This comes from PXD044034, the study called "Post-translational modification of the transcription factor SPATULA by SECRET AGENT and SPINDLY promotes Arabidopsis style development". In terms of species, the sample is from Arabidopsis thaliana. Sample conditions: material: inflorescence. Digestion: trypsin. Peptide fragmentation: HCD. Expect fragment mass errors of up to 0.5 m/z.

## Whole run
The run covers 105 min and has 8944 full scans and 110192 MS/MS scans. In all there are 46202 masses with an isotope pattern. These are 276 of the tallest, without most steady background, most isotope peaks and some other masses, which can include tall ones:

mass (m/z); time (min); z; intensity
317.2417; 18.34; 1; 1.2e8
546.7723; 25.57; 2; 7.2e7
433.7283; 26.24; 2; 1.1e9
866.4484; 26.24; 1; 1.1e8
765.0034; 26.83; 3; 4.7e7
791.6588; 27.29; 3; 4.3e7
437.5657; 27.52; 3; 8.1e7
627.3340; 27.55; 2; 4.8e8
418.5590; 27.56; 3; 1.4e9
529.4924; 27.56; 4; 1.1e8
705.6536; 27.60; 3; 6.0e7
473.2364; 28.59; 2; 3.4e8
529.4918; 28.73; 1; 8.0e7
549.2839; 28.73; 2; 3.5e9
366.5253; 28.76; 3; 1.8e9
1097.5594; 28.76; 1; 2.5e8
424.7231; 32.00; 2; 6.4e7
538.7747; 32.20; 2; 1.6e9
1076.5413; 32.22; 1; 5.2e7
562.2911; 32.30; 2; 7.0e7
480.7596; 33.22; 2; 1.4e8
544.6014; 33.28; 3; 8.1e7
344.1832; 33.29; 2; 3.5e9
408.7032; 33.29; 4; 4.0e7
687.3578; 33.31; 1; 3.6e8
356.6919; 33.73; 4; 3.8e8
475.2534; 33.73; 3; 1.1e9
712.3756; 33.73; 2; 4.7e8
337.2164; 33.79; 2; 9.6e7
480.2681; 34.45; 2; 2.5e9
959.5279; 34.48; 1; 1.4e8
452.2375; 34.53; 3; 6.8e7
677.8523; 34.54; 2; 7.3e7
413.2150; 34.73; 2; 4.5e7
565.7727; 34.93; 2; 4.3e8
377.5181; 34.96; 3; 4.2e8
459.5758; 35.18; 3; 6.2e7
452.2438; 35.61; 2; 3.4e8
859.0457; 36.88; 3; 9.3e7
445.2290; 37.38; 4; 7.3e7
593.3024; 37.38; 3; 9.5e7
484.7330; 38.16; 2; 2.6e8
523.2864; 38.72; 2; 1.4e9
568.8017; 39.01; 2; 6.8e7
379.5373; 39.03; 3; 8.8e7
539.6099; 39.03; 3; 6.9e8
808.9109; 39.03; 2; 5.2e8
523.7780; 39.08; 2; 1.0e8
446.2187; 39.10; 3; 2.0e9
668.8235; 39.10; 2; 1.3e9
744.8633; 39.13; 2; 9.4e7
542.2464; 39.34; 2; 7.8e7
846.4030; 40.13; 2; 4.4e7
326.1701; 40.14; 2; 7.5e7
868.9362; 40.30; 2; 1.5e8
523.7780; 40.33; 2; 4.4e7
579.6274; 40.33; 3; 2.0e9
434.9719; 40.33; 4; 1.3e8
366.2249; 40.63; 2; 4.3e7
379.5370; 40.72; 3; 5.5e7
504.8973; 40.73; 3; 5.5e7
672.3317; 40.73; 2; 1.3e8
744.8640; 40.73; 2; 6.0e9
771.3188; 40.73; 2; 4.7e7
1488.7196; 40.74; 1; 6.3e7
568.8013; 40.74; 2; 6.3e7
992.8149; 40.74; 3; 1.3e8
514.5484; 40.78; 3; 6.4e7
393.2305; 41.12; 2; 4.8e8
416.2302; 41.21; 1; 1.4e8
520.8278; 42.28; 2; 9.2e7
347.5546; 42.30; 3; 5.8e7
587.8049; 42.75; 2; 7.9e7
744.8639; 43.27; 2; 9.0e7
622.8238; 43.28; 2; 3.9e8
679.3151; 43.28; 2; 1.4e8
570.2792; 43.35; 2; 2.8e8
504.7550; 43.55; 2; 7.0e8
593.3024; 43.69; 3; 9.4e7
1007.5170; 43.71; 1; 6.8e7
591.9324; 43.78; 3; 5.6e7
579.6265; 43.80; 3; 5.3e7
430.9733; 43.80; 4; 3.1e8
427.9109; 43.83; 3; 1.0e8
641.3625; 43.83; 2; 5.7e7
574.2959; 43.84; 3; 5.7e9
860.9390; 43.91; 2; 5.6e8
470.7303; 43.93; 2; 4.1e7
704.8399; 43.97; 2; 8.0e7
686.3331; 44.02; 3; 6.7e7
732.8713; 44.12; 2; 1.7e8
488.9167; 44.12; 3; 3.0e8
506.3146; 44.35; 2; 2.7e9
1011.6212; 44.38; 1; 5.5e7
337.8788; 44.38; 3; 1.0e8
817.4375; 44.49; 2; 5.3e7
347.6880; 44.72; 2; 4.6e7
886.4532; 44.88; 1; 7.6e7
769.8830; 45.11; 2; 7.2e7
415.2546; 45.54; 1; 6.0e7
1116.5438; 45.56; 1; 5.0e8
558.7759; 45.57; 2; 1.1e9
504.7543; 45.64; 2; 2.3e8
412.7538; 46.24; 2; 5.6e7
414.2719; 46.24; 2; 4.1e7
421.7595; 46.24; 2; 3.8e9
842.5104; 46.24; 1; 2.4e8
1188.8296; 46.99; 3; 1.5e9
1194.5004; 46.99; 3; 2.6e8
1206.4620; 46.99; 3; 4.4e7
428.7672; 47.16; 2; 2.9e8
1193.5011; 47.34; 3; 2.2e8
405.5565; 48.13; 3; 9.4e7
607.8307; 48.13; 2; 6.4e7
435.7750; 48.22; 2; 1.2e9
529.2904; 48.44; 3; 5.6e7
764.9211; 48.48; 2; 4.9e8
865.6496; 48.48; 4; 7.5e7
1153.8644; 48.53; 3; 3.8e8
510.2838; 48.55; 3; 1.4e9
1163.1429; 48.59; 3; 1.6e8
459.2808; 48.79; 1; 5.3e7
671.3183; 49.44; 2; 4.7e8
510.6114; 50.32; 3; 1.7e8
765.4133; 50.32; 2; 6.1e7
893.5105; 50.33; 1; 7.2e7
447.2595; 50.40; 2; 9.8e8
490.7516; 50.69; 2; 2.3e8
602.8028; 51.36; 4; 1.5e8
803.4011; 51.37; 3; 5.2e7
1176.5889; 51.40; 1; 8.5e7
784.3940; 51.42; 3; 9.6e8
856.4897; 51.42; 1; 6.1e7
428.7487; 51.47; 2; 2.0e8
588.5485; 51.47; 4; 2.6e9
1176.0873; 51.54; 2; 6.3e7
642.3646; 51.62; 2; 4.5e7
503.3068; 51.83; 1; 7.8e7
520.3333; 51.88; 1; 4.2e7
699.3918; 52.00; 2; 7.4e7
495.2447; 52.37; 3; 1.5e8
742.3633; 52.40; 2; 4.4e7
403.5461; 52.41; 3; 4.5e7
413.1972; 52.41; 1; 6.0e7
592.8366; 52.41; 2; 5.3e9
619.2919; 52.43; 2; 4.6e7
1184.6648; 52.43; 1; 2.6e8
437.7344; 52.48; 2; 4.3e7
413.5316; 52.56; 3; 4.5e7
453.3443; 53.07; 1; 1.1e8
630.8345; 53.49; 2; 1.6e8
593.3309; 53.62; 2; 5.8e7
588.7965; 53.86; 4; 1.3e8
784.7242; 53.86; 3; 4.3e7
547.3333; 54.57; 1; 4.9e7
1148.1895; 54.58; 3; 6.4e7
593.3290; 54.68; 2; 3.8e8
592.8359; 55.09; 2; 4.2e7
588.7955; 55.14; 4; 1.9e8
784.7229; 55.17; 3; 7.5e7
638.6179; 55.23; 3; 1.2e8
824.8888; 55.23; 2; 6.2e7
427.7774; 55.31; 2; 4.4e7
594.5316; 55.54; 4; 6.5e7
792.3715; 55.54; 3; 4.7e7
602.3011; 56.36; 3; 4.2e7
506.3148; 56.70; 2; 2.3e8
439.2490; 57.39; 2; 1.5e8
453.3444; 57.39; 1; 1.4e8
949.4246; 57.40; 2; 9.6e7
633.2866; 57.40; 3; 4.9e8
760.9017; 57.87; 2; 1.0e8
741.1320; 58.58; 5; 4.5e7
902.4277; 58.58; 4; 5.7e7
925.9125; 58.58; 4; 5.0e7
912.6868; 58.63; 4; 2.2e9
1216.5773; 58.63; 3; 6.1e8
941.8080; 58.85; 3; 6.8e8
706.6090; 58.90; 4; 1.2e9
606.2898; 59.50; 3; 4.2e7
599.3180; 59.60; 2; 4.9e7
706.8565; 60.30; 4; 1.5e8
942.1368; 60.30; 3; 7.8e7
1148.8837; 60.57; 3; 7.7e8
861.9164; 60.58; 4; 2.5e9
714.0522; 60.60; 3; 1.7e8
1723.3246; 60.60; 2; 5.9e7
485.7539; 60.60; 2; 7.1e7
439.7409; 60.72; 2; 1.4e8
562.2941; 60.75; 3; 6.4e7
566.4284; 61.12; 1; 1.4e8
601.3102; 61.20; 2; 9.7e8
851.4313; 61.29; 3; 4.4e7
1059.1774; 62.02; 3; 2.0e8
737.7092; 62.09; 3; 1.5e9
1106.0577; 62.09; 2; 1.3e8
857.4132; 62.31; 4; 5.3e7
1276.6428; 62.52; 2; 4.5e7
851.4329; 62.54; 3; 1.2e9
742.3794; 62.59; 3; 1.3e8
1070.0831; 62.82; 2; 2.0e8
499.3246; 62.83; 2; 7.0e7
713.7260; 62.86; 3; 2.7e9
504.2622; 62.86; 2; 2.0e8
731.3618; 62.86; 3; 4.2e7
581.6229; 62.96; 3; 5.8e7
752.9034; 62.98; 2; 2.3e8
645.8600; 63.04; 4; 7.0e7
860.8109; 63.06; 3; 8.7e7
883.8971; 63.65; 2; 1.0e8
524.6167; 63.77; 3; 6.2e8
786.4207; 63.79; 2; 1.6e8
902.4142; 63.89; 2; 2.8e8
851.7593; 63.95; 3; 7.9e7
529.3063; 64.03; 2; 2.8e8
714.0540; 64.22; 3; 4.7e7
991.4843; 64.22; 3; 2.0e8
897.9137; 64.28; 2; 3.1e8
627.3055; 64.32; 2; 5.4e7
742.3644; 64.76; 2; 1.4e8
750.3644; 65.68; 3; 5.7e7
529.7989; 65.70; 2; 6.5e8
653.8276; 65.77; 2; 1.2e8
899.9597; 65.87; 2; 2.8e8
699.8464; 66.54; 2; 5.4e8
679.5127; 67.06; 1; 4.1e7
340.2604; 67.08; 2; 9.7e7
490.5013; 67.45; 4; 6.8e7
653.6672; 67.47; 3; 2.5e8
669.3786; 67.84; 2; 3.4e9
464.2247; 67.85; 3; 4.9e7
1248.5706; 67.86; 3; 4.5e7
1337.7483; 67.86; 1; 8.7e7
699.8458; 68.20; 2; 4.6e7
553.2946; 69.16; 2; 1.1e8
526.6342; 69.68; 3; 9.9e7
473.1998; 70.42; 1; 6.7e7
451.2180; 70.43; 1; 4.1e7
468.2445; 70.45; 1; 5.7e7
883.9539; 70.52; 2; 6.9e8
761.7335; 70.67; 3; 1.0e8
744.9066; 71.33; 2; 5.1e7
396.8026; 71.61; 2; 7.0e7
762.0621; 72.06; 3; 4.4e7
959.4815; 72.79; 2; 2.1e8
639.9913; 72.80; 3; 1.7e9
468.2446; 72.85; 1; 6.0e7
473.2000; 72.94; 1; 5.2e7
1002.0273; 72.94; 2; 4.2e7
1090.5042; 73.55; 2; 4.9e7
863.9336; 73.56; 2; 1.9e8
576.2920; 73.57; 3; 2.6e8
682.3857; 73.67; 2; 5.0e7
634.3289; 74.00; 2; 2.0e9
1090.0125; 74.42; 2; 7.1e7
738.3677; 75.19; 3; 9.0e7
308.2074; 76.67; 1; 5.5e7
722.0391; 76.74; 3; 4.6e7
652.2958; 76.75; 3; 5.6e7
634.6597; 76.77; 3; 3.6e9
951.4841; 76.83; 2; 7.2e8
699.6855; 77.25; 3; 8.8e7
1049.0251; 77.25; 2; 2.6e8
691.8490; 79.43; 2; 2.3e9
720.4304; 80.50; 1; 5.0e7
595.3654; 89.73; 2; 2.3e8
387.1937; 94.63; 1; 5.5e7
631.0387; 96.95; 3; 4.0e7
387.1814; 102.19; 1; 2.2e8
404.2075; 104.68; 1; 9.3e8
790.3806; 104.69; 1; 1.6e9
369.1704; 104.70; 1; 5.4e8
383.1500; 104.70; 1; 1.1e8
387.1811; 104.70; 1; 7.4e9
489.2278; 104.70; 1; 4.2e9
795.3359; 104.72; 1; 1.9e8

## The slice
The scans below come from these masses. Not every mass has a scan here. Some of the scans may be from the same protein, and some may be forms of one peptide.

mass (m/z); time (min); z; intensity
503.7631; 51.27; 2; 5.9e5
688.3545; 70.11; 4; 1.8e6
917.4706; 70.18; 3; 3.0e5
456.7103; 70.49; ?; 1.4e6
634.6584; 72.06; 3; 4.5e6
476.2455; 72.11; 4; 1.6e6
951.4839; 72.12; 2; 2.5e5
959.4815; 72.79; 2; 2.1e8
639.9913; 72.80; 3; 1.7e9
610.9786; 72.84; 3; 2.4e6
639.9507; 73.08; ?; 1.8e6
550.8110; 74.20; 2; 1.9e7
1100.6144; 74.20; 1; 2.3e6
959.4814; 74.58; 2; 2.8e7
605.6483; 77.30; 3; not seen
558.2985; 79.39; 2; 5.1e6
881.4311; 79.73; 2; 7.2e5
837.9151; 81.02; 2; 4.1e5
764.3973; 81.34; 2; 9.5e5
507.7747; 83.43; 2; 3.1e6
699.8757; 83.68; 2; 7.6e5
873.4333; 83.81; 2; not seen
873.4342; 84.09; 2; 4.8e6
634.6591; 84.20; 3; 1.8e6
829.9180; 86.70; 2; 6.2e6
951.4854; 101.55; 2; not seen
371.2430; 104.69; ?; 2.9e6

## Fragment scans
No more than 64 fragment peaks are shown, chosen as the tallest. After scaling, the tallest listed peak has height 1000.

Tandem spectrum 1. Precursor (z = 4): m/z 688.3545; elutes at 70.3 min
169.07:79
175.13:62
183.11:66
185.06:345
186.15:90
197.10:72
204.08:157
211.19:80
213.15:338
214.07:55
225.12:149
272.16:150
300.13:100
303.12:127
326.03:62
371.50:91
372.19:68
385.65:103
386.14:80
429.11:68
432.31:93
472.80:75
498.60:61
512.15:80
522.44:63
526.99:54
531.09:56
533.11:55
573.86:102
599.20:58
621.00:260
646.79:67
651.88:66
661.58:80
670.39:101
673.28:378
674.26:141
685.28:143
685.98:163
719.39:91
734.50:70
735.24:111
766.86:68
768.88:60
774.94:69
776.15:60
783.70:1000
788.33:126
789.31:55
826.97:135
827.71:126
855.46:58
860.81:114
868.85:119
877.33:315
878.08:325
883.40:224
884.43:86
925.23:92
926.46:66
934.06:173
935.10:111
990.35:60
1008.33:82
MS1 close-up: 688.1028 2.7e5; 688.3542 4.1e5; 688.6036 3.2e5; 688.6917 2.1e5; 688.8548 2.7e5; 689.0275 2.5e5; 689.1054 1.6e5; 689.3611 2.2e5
Top hit: SHFGPFPLLTSPVEMSREGGLTHPR selected as M+1
Confidence in the match: 99%
Assigned peaks: y1 (175.13), a2 (197.10), b2 (225.12), y2 (272.16), b3 (372.19), b7++ (385.65), b4 (429.11), y11++ (621.00), b6 (673.28), b6 iso1 (674.26), y12++ (685.28), y7-H2O (719.39), y13++ (735.24), y14++ (783.70), y15++ or b23+++ (826.97), y16++ (877.33), b8 (883.40), b8 iso1 (884.43)

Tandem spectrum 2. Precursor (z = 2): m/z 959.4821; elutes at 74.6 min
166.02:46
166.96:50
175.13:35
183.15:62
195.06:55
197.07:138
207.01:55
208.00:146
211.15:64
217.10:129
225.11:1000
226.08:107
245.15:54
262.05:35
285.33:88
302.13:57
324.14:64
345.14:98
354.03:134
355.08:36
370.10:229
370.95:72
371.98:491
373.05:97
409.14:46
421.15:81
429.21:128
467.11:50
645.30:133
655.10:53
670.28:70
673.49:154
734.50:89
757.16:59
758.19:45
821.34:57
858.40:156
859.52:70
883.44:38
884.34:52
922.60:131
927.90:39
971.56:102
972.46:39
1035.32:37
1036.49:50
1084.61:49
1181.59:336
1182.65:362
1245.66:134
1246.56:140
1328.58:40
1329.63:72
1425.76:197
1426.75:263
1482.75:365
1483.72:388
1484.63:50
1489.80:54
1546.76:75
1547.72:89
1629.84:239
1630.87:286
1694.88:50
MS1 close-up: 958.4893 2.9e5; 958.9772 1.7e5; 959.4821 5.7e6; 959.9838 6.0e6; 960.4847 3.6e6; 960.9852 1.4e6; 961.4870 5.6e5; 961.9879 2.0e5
Top hit: SHFGPFPLLTSPVEM[Oxidation]SR
Confidence in the match: 99%
Assigned peaks: y1 (175.13), a2 (197.07), b2-H2O (207.01), b2 (225.11), y2-NH3 (245.15), y2 (262.05), b3-H2O (354.03), b3-H2O iso1 (355.08), b3 (371.98), b3 iso1 (373.05), y3 (409.14), b4 (429.21), a6 (645.30), b6 (673.49), y6 (734.50), y7 (821.34), b8 (883.44), y8 (922.60), y11 (1245.66), y13 (1489.80), y14 (1546.76), y14 iso1 (1547.72)

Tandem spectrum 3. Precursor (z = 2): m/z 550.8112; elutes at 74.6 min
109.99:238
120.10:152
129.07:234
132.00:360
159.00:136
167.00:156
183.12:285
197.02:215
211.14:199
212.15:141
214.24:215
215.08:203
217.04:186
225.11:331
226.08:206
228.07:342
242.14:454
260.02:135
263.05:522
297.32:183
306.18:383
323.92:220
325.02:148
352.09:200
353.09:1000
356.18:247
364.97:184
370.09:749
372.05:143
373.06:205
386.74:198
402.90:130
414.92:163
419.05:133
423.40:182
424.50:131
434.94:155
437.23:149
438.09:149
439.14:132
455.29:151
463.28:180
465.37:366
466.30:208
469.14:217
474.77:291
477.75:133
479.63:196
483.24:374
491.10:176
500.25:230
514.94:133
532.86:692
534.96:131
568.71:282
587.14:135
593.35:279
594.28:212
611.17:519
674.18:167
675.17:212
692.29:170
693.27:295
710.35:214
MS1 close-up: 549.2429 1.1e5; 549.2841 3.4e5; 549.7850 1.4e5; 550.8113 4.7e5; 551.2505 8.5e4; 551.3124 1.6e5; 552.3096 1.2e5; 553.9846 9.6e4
Top hit: QLQLQVQML
Confidence in the match: 99%
Assigned peaks: y1 (132.00), b2-NH3 (225.11), b2 (242.14), y2 (263.05), b3-H2O (352.09), b3-NH3 (353.09), b3 (370.09), y3-H2O (373.06), b4 (483.24), b5 (611.17), b6-H2O (692.29), b6-NH3 (693.27), b6 (710.35)

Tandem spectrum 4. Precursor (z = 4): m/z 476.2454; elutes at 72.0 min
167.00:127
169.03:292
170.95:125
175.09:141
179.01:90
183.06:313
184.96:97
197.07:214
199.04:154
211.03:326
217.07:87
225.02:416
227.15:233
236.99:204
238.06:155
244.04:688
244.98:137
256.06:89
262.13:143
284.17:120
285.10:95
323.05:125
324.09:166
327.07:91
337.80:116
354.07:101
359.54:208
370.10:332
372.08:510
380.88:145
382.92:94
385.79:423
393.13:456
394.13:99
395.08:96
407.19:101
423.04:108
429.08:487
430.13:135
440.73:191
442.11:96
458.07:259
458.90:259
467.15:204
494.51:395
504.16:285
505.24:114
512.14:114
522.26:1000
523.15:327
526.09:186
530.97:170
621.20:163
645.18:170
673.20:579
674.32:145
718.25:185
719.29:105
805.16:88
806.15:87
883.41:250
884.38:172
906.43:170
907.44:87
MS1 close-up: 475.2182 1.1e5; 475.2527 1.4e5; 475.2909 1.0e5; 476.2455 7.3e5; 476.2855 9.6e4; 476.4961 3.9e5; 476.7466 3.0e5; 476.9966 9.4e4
Relative to scan 2, the neutral mass is about 16.00 Da lighter. Recurring here: scan 2's b2, b3, b4, b6, b8, y1 and y2. Shifted by that mass: that scan's y3 to 393.13, y6 to 718.25, y8 to 906.43.
Top hit: SHFGPFPLLTSPVEMSR
Confidence in the match: 99%
Assigned peaks: y1 (175.09), a2 or y3++ (197.07), b2 (225.02), y2-H2O (244.04), y2 (262.13), b3-H2O (354.07), b3 (372.08), b7++ (385.79), y3 (393.13), y3 iso1 (394.13), b4 (429.08), b4 iso1 (430.13), b8++ (442.11), y4-H2O (504.16), y4-H2O iso1 (505.24), y4 (522.26), y4 iso1 (523.15), b5 (526.09), y5 (621.20), b6 (673.20), b6 iso1 (674.32), y6 (718.25), y6 iso1 (719.29), b8 (883.41), b8 iso1 (884.38), y8 (906.43), y8 iso1 (907.44)

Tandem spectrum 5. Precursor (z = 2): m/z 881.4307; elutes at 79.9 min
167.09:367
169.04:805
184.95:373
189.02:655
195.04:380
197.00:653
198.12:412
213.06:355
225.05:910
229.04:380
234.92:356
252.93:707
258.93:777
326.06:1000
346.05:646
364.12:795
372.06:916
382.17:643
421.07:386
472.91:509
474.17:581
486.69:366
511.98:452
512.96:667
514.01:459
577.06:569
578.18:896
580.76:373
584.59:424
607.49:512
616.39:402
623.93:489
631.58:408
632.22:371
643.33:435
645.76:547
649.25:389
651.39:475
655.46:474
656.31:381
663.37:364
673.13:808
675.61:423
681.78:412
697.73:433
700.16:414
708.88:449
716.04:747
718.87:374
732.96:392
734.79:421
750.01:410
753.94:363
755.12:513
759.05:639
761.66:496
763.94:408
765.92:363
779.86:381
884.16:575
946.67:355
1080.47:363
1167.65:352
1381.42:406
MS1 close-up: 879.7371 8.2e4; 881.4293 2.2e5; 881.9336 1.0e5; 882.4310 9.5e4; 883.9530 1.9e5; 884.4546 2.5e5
Relative to scan 2, this peptide measures about 156.10 Da lighter. Shared peaks include scan 2's b2, b3 and b6. Shifted by that mass: that scan's y3 to 252.93 (y2 here), y6 to 578.18 (y5 here).
Top hit: SHFGPFPLLTSPVEM[Oxidation]S
Confidence in the match: 80%
Assigned peaks: a2 (197.00), b2 (225.05), y2 (252.93), b3 (372.06), y3 (382.17), y5 (578.18), b6 (673.13)

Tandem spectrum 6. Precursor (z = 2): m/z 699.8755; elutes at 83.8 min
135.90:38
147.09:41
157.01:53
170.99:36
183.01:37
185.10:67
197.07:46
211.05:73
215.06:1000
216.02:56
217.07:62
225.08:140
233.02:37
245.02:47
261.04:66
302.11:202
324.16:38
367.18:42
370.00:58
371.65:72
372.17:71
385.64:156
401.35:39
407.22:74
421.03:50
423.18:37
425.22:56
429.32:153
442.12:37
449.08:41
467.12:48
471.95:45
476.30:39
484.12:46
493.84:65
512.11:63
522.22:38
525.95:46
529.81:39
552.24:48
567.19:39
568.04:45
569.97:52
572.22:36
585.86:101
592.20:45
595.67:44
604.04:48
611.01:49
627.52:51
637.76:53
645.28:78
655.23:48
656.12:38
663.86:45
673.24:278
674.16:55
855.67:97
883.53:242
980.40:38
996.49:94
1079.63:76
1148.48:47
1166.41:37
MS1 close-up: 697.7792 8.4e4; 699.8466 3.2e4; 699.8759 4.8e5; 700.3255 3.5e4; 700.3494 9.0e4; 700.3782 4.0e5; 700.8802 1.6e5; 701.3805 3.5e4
Against scan 4, this peptide measures about 503.22 Da lighter. Shared peaks include scan 4's b2, b3, b4, b6, b7++ and b8. Shifted by that mass: that scan's y6 to 215.06 (y2 here).
Top hit: SHFGPFPLLTSPV
Confidence in the match: 99%
Assigned peaks: y2 (215.06), b2 (225.08), y3 (302.11), b3 (372.17), b7++ (385.64), b4 (429.32), a6 (645.28), b6-H2O (655.23), b6 (673.24), b6 iso1 (674.16), b8 (883.53), b9 (996.49), b10-H2O (1079.63)

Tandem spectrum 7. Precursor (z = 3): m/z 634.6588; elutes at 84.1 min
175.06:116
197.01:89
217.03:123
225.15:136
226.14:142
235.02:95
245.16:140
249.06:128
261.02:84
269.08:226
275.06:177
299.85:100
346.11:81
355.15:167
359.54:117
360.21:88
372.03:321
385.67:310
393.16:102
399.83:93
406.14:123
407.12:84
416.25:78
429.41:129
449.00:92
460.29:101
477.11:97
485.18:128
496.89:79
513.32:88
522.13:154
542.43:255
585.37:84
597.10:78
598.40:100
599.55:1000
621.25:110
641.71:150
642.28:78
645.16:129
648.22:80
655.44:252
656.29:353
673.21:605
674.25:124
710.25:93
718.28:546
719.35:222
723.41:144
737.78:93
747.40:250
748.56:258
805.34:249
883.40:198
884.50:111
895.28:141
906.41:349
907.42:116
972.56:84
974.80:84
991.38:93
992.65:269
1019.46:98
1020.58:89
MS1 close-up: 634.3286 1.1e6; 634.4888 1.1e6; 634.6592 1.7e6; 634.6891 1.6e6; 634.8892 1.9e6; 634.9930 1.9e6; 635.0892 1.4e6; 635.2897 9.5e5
The same neutral mass as scan 4, in a different charge state, but 12 min later. The peaks in common include scan 4's b7++, b8, y1, y3, y4, y5, y6 and y8.
Top hit: SHFGPFPLLTSPVEMSR
Confidence in the match: 99%
Assigned peaks: y1 (175.06), a2 or y3++ (197.01), b3 (372.03), b7++ (385.67), y3 (393.16), y4 (522.13), y5 (621.25), b6 (673.21), b6 iso1 (674.25), y6 (718.28), y6 iso1 (719.35), y7 (805.34), b8 (883.40), b8 iso1 (884.50), y8 (906.41), y8 iso1 (907.42), y9 (1019.46)

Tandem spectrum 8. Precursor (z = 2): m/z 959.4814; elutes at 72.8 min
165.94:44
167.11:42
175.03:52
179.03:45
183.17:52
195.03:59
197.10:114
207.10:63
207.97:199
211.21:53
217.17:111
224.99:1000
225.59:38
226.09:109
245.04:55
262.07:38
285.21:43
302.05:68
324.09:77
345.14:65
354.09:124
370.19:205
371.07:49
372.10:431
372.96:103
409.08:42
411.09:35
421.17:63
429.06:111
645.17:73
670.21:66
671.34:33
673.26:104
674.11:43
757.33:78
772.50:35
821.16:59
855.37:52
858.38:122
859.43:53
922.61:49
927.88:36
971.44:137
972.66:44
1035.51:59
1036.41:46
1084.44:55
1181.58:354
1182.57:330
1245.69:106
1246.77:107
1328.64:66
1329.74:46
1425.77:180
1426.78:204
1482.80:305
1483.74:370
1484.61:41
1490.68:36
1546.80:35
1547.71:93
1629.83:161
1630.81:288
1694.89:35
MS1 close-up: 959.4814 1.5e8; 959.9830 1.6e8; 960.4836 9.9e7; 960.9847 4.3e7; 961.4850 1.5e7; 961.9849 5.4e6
The same precursor as scan 2, but 2 min earlier. The peaks in common include scan 2's b4, b6, y1, y2, y3, y7, y11 and y14.
Top hit: SHFGPFPLLTSPVEM[Oxidation]SR
Confidence in the match: 99%
Assigned peaks: y1 (175.03), a2 (197.10), b2-H2O (207.10), b2-NH3 (207.97), b2 (224.99), y2-NH3 (245.04), y2 (262.07), b3-H2O (354.09), b3 (372.10), b3 iso1 (372.96), y3 (409.08), b4-H2O (411.09), b4 (429.06), a6 (645.17), b6 (673.26), b6 iso1 (674.11), y7 (821.16), a8 (855.37), y9 (1035.51), y9 iso1 (1036.41), y11 (1245.69), y14 (1546.80)

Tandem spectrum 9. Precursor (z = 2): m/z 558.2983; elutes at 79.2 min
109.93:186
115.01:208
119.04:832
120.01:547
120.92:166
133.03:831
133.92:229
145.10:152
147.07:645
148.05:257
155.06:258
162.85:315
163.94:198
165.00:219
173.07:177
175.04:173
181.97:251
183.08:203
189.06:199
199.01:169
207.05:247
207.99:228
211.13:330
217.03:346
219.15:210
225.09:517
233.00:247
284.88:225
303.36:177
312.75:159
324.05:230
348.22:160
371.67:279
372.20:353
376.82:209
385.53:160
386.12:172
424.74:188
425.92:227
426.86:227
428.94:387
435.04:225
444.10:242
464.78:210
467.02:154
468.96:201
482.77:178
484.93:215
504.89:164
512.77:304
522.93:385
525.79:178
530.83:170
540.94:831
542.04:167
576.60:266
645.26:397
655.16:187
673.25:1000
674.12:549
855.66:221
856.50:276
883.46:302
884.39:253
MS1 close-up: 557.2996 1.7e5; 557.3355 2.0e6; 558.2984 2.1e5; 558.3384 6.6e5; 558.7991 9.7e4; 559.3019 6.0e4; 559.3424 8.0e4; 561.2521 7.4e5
Against scan 6, this peptide measures about 283.15 Da lighter. The peaks in common include that scan's b2, b3, b4, b6 and b8.
Top hit: SHFGPFPLLT
Confidence in the match: 99%
Assigned peaks: imm(H) (109.93), b2-H2O (207.05), b2 (225.09), y2 (233.00), b3 (372.20), b4 (428.94), b6-H2O (655.16), b6 (673.25), b6 iso1 (674.12), b8 (883.46)

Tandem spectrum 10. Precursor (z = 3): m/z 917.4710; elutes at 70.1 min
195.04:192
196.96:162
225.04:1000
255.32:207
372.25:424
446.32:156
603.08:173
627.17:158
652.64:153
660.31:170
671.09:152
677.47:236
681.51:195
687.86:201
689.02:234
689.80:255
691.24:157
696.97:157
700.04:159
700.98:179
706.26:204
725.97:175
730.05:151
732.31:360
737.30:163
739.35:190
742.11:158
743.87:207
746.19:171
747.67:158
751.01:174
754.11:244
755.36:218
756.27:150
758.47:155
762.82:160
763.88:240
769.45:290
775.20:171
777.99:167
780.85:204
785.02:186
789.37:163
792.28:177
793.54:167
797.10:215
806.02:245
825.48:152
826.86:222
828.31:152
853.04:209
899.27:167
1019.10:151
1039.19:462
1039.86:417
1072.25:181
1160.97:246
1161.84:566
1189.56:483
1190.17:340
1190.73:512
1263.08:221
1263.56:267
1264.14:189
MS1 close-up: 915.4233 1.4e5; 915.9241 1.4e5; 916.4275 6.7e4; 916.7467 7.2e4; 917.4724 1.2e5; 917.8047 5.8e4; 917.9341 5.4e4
Top hit: SHFGPFPLLTSPVEMSREGGLTHPR selected as M+1
Confidence in the match: 75%
Assigned peaks: b2 (225.04), b3 (372.25), y7 (737.30), b21+++ (747.67), b14++ (755.36), y22+++ (793.54), y15++ or b23+++ (826.86), y19++ (1039.19), y21++ (1160.97), y22++ (1189.56), y23++ (1263.08)

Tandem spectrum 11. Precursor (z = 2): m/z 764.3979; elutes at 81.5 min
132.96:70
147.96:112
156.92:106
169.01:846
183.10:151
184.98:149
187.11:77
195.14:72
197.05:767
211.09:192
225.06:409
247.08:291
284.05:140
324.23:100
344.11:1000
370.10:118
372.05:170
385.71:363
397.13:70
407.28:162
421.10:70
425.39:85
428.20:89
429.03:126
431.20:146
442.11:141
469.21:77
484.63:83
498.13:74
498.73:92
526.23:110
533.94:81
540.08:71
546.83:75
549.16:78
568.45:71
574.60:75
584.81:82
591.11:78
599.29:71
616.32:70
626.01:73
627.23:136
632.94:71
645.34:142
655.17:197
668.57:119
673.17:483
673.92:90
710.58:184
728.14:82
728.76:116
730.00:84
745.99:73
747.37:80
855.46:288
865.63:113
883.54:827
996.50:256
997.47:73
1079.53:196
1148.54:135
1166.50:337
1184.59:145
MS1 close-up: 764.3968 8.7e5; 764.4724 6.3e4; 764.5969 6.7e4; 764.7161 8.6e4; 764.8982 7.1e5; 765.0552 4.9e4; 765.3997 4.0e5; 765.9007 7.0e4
Compared with scan 6, this peptide measures about 129.04 Da heavier. Recurring here: that scan's b2, b3, b4, b6, b7++, b8 and b9. Moved by the same mass: that scan's y3 to 431.20 (y4 here).
Top hit: SHFGPFPLLTSPVE
Confidence in the match: 99%
Assigned peaks: y1 (147.96), a2 (197.05), b2 (225.06), y2 (247.08), y3 or a3 (344.11), b3 (372.05), b7++ (385.71), b4 (429.03), y4 (431.20), a5 (498.13), b9++ (498.73), b5 (526.23), y6-H2O (627.23), y6 (645.34), b6 (673.17), y8 (855.46), b8 (883.54), b9 (996.50), b9 iso1 (997.47), b10-H2O (1079.53), b11-H2O (1166.50), b11 (1184.59)

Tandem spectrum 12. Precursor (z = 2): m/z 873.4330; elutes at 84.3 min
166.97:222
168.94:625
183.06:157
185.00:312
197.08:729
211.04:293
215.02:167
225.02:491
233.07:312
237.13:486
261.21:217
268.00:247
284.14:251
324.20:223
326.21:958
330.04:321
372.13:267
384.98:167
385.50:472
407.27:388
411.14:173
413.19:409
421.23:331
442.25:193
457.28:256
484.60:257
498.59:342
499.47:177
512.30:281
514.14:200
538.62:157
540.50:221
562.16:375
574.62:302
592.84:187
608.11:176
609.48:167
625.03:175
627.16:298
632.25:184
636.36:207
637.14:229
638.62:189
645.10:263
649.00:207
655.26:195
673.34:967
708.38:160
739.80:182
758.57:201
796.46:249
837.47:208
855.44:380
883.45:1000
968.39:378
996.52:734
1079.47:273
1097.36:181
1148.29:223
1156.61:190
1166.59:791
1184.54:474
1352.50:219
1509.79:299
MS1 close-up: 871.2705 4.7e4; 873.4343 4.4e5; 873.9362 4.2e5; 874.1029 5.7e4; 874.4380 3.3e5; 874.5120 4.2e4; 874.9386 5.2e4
Against scan 4, the neutral mass is about 156.10 Da lighter. Shared peaks include that scan's b2, b3, b6, b8 and b8++. Shifted by that mass: scan 4's y3 to 237.13 (y2 here), y6 to 562.16 (y5 here).
Top hit: SHFGPFPLLTSPVEMS
Confidence in the match: 99%
Assigned peaks: a2 (197.08), b2 (225.02), y2 (237.13), b3 (372.13), b4-H2O (411.14), b8++ (442.25), y5 (562.16), b11++ (592.84), y6-NH3 or b12-H2O++ (632.25), b6-H2O (655.26), b6 (673.34), b8 (883.45), b9 (996.52), b10-H2O (1079.47), a11 (1156.61), b11-H2O (1166.59), b11 (1184.54), b14 (1509.79)

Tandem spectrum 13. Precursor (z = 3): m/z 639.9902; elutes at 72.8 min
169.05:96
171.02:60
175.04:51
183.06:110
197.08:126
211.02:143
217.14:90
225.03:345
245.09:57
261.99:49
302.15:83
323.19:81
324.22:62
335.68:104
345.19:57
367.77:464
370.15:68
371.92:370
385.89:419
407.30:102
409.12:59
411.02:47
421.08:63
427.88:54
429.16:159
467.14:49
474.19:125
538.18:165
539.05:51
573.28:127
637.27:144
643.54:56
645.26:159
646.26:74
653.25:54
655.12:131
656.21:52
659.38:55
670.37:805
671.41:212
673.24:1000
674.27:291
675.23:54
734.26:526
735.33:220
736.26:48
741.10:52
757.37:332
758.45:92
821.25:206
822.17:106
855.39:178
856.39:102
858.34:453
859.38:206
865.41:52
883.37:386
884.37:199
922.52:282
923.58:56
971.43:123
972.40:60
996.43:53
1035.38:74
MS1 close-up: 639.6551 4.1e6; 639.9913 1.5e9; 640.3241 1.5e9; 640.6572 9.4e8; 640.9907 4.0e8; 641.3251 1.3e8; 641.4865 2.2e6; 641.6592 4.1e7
Same neutral mass as scan 8, at another charge and at about the same time. Shared peaks include scan 8's b2, b4, b6, y1, y2, y3, y7 and y9.
Top hit: SHFGPFPLLTSPVEM[Oxidation]SR
Confidence in the match: 99%
Assigned peaks: y1 (175.04), a2 (197.08), b2 (225.03), y2-NH3 (245.09), y2 (261.99), y6++ (367.77), b7++ (385.89), y3 (409.12), b4 (429.16), y4 (538.18), y4 iso1 (539.05), y5 (637.27), a6 (645.26), b6 (673.24), b6 iso1 (674.27), y6 (734.26), y6 iso1 (735.33), y7 (821.25), y7 iso1 (822.17), b8-H2O (865.41), b8 (883.37), b8 iso1 (884.37), b9 (996.43), y9 (1035.38)

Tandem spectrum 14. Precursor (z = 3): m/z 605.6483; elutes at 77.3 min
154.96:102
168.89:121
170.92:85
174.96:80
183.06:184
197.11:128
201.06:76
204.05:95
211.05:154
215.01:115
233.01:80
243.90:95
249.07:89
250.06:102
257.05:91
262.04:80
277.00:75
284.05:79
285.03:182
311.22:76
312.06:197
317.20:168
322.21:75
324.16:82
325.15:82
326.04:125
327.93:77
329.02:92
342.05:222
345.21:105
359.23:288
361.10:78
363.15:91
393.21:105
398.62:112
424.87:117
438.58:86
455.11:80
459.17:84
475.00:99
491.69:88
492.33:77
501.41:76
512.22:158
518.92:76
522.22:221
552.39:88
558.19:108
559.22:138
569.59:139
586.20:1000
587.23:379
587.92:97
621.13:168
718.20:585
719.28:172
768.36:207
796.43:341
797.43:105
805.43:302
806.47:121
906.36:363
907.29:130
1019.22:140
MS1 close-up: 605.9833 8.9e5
Compared with scan 4, this peptide measures about 87.03 Da lighter. The peaks in common include scan 4's y1, y2, y3, y4, y5, y6 and y8. Shifted by that mass, divided by the ion's charge: scan 4's b3 to 285.03 (b2 here), b4 to 342.05 (b3 here), b6 to 586.20 (b5 here), b8 to 796.43 (b7 here), b8++ to 398.62 (b7++ here).
Top hit: HFGPFPLLTSPVEMSR
Confidence in the match: 99%
Assigned peaks: y1 (174.96), y3++ (197.11), a2 (257.05), y2 (262.04), b2 (285.03), y5++ (311.22), b3-H2O (324.16), b3 (342.05), y3 (393.21), b7++ (398.62), b8++ (455.11), y9-H2O++ (501.41), y4 (522.22), b5 (586.20), b5 iso1 (587.23), y5 (621.13), y6 (718.20), y6 iso1 (719.28), b14-H2O++ or a7 (768.36), b7 (796.43), b7 iso1 (797.43), y7 (805.43), y7 iso1 (806.47), y8 (906.36), y8 iso1 (907.29)

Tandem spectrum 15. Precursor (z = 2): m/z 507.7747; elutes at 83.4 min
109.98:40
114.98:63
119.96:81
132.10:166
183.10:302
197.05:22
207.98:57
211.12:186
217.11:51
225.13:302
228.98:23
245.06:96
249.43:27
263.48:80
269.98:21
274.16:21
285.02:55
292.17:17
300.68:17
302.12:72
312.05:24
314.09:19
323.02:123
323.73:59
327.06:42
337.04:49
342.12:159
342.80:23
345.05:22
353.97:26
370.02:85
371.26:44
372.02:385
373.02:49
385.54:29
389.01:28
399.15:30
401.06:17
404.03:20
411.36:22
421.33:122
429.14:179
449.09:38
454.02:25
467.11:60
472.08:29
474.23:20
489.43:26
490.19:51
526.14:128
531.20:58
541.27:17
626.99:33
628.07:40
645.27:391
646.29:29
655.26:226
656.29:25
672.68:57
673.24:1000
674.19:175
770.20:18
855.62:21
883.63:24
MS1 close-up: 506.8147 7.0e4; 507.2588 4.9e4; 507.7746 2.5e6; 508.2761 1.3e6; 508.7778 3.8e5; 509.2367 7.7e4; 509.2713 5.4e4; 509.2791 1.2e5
Compared with scan 9, the neutral mass is about 101.05 Da lighter. Shared peaks include that scan's b2, b3, b4 and b6. Shifted by that mass: that scan's y2 to 132.10 (y1 here).
Top hit: SHFGPFPLL
Confidence in the match: 99%
Assigned peaks: imm(H) (109.98), imm(F) (119.96), y1 (132.10), a2 (197.05), b2 (225.13), y2 (245.06), b5++ (263.48), y3 (342.12), b3 (372.02), b3 iso1 (373.02), b4 (429.14), b5 (526.14), a6 (645.27), b6-H2O (655.26), b6-H2O iso1 (656.29), b6 (673.24), b6 iso1 (674.19), b7 (770.20)

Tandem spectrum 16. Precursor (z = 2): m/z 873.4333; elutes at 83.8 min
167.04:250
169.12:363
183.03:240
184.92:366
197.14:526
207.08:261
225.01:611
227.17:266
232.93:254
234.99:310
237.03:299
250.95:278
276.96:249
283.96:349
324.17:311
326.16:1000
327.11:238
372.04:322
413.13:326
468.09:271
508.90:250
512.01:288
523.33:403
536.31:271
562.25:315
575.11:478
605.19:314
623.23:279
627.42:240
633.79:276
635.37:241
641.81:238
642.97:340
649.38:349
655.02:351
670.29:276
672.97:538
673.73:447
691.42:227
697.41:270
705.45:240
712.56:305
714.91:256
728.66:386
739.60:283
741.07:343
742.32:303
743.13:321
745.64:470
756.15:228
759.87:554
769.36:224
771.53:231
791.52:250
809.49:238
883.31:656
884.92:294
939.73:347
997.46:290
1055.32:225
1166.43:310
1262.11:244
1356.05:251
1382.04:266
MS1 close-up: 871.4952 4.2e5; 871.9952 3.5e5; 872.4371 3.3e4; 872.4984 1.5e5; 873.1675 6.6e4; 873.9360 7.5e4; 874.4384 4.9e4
Same precursor as scan 12. The peaks in common include that scan's b2, b3, b8, y2 and y5.
Top hit: SHFGPFPLLTSPVEMS
Confidence in the match: 99%
Assigned peaks: a2 (197.14), b2-H2O (207.08), b2 (225.01), y2 (237.03), b3 (372.04), y5 (562.25), y6 (649.38), b8 (883.31)

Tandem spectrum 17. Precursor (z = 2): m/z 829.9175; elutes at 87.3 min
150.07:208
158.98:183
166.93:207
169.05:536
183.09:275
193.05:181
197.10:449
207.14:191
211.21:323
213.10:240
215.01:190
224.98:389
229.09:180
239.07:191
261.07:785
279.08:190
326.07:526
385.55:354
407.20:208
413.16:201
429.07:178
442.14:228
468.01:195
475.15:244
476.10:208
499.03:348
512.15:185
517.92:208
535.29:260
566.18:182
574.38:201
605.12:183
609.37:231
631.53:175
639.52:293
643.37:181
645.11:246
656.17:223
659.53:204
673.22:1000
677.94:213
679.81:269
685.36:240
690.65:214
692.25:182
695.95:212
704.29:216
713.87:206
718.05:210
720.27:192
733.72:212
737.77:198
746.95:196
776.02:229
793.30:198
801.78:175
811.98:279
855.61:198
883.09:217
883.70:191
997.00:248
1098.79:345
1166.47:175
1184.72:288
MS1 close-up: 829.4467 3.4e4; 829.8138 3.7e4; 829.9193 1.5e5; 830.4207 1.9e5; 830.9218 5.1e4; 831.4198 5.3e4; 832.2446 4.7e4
Against scan 12, the neutral mass is about 87.03 Da lighter. Shared peaks include that scan's b2, b6 and b11. Shifted by that mass: that scan's y2 to 150.07 (y1 here), y5 to 475.15 (y4 here).
Top hit: SHFGPFPLLTSPVEM
Confidence in the match: 99%
Assigned peaks: y1 (150.07), a2 (197.10), b2-H2O (207.14), b2 (224.98), y2-H2O (261.07), y2 (279.08), b7++ (385.55), b4 (429.07), y4 (475.15), b9++ (499.03), a6 or y6-H2O (645.11), b6 (673.22), b11-H2O (1166.47), b11 (1184.72)

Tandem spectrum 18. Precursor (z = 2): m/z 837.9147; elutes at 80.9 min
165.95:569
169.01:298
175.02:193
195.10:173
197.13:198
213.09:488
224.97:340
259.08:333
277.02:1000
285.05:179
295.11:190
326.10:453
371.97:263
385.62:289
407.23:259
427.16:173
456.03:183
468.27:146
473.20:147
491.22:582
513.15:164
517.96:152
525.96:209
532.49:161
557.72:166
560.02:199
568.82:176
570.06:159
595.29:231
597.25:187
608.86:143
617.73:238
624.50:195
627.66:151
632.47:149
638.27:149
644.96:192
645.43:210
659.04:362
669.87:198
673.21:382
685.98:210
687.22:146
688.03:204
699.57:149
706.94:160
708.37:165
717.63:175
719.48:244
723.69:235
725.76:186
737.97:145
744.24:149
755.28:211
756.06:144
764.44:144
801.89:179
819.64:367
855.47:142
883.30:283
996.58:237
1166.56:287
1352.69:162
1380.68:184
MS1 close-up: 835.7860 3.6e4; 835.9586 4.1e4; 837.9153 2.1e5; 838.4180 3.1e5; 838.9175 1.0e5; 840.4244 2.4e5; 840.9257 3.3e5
Against scan 17, the neutral mass is about 15.99 Da heavier. Shared peaks include that scan's b2 and b6. Shifted by that mass: scan 17's y1 to 165.95, y2 to 295.11, y4 to 491.22.
Top hit: SHFGPFPLLTSPVEM[Oxidation]
Confidence in the match: 99%
Assigned peaks: y1 (165.95), a2 (197.13), b2 (224.97), y2-H2O (277.02), y2 (295.11), b3 (371.97), y4 (491.22), b5 (525.96), b6 (673.21), b8 (883.30), b9 (996.58), b11-H2O (1166.56), b13 (1380.68)

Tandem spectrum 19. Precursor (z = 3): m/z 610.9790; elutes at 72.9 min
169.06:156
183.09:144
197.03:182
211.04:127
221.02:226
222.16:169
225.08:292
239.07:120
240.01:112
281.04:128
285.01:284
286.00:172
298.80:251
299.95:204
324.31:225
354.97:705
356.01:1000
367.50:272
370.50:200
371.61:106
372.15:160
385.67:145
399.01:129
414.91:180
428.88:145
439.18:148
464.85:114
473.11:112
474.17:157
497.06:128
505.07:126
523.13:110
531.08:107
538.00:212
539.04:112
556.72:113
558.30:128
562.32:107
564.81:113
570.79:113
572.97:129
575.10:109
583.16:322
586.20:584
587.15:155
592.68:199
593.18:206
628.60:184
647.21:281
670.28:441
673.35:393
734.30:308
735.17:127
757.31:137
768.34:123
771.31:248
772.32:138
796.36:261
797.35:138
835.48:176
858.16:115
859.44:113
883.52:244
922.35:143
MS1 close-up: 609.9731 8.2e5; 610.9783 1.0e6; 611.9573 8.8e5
Compared with scan 14, this peptide measures about 15.99 Da heavier. Recurring here: scan 14's b2, b5 and b7. Shifted by that mass: scan 14's y6 to 734.30, y8 to 922.35.
Top hit: HFGPFPLLTSPVEM[Oxidation]SR
Confidence in the match: 90%
Assigned peaks: b2 (285.01), b4 (439.18), b5 (586.20), b5 iso1 (587.15), b12++ (647.21), y6 (734.30), y6 iso1 (735.17), a7 (768.34), b7 (796.36), b7 iso1 (797.35), y8 (922.35)

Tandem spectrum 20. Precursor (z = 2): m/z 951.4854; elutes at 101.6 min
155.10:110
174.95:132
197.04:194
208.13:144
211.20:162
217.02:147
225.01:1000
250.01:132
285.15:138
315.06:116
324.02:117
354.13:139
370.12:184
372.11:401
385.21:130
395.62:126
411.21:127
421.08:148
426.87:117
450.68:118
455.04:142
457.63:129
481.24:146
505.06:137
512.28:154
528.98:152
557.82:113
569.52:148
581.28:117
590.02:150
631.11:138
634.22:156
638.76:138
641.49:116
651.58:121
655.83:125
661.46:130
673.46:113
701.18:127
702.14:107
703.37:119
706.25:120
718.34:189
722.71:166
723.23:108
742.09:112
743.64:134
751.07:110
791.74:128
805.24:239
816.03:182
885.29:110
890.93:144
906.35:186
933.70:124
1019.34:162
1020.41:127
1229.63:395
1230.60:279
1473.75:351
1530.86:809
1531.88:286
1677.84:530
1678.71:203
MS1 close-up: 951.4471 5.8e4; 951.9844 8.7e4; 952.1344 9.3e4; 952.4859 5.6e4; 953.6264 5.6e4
The same neutral mass as scan 7, in a different charge state, but 17 min later. Recurring here: that scan's b3, y1, y6, y7, y8 and y9.
Top hit: SHFGPFPLLTSPVEMSR
Confidence in the match: 99%
Assigned peaks: y1 (174.95), a2 (197.04), b2 (225.01), b3-H2O (354.13), b3 (372.11), b4-H2O (411.21), b12++ (641.49), y6 (718.34), y7 (805.24), y8 (906.35), y9 (1019.34), y9 iso1 (1020.41), y11 (1229.63), y11 iso1 (1230.60), y13 (1473.75), y14 (1530.86), y14 iso1 (1531.88), y15 (1677.84), y15 iso1 (1678.71)

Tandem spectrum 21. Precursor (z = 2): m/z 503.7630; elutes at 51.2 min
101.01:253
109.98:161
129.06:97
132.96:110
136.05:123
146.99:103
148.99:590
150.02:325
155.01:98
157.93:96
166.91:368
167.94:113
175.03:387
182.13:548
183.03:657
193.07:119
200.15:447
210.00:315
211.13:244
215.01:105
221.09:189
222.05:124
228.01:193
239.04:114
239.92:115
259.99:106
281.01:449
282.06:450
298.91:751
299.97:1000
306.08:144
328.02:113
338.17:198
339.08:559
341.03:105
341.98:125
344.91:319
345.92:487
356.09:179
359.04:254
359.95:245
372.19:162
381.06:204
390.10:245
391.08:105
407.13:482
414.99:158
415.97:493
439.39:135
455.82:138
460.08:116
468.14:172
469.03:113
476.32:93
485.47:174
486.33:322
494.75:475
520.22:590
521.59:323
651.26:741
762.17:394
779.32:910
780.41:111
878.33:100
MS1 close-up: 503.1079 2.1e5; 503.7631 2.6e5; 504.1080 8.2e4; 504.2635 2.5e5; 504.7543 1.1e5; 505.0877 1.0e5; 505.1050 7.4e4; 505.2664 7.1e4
Top hit: QVQMLTMR
Confidence in the match: 99%
Assigned peaks: a1 (101.01), y1 (175.03), a2 (200.15), b2-H2O (210.00), b2 (228.01), y2 (306.08), b3-H2O (338.17), b3-NH3 (339.08), b3 (356.09), y3-NH3 or y6++ (390.10), y3 (407.13), precursor-H2O++ (494.75), y4 (520.22), y5 (651.26), y6 (779.32), y6 iso1 (780.41), y7 (878.33)

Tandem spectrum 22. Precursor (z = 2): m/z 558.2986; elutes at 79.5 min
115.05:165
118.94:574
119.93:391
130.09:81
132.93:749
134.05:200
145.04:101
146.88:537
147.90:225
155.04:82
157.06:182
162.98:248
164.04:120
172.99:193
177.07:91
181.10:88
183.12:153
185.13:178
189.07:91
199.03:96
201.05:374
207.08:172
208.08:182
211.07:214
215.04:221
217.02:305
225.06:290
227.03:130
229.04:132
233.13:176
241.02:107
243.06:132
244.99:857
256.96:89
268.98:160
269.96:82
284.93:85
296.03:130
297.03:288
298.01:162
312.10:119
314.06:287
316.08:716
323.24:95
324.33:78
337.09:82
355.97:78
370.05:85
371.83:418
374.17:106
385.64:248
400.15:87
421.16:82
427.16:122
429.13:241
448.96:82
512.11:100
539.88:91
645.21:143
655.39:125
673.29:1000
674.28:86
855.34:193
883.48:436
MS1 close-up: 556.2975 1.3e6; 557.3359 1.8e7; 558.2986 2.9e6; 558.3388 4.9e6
Same precursor as scan 9 and at about the same time. Recurring here: that scan's b2, b4, b6, b8 and y2.
Top hit: SHFGPFPLLT
Confidence in the match: 99%
Assigned peaks: b2-H2O (207.08), b2 (225.06), y2 (233.13), b4 (429.13), b6 (673.29), b6 iso1 (674.28), b8 (883.48)

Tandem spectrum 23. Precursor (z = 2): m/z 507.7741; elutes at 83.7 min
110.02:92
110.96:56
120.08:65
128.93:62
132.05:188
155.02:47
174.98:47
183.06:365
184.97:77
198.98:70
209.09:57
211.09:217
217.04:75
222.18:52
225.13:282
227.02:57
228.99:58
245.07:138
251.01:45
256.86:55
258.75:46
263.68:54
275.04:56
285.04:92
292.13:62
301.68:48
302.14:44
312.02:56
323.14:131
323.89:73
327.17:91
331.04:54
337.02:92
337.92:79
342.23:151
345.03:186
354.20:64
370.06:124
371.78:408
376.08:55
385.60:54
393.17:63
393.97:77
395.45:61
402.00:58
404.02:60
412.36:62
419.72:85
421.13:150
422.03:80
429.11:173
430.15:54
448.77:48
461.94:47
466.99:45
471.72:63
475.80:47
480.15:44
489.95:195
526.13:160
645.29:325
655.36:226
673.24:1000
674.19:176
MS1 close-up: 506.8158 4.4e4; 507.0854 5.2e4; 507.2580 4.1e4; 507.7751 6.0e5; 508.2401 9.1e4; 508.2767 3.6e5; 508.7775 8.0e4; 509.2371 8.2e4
The same precursor as scan 15 and at about the same time. Shared peaks include that scan's b2, b4, b5, b6, y1, y2 and y3.
Top hit: SHFGPFPLL
Confidence in the match: 99%
Assigned peaks: imm(H) (110.02), imm(F) (120.08), y1 (132.05), b2 (225.13), y2 (245.07), y3 (342.23), b4 (429.11), b4 iso1 (430.15), b5 (526.13), a6 (645.29), b6 (673.24), b6 iso1 (674.19)

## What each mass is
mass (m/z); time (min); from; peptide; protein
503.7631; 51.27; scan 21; QVQMLTMR; SPT
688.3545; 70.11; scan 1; SHFGPFPLLTSPVEMSREGGLTHPR selected as M+1; SPT
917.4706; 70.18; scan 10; SHFGPFPLLTSPVEMSREGGLTHPR selected as M+1 (uncertain); SPT, if the peptide is right
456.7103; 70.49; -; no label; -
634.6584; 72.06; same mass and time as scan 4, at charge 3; SHFGPFPLLTSPVEMSR; SPT
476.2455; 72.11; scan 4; SHFGPFPLLTSPVEMSR; SPT
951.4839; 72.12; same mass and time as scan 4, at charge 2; SHFGPFPLLTSPVEMSR; SPT
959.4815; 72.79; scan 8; SHFGPFPLLTSPVEM[Oxidation]SR; SPT
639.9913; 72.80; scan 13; SHFGPFPLLTSPVEM[Oxidation]SR; SPT
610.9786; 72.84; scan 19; HFGPFPLLTSPVEM[Oxidation]SR; SPT
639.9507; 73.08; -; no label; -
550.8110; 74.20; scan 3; QLQLQVQML; SPT
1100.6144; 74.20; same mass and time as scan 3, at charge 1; QLQLQVQML; SPT
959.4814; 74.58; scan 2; SHFGPFPLLTSPVEM[Oxidation]SR; SPT
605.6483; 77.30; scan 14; HFGPFPLLTSPVEMSR; SPT
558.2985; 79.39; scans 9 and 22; SHFGPFPLLT; SPT
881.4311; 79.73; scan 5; SHFGPFPLLTSPVEM[Oxidation]S (uncertain); SPT, if the peptide is right
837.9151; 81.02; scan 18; SHFGPFPLLTSPVEM[Oxidation]; SPT
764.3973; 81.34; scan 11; SHFGPFPLLTSPVE; SPT
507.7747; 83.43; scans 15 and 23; SHFGPFPLL; SPT
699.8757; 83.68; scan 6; SHFGPFPLLTSPV; SPT
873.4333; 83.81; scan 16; SHFGPFPLLTSPVEMS; SPT
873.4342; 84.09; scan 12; SHFGPFPLLTSPVEMS; SPT
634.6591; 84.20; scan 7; SHFGPFPLLTSPVEMSR; SPT
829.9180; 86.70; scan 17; SHFGPFPLLTSPVEM; SPT
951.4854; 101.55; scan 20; SHFGPFPLLTSPVEMSR; SPT
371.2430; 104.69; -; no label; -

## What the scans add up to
- Scans 1, 2, 3, 4, 6, 7, 8, 9, 11, 12, 13, 14, 15, 16, 17, 18, 19, 20, 21, 22 and 23: 11 peptides of Transcription factor SPATULA (SPT, Q9FUA4). These scans cover residues 245-256 and 321-345 of its 373 residues. Scans 5 and 10 may belong here too.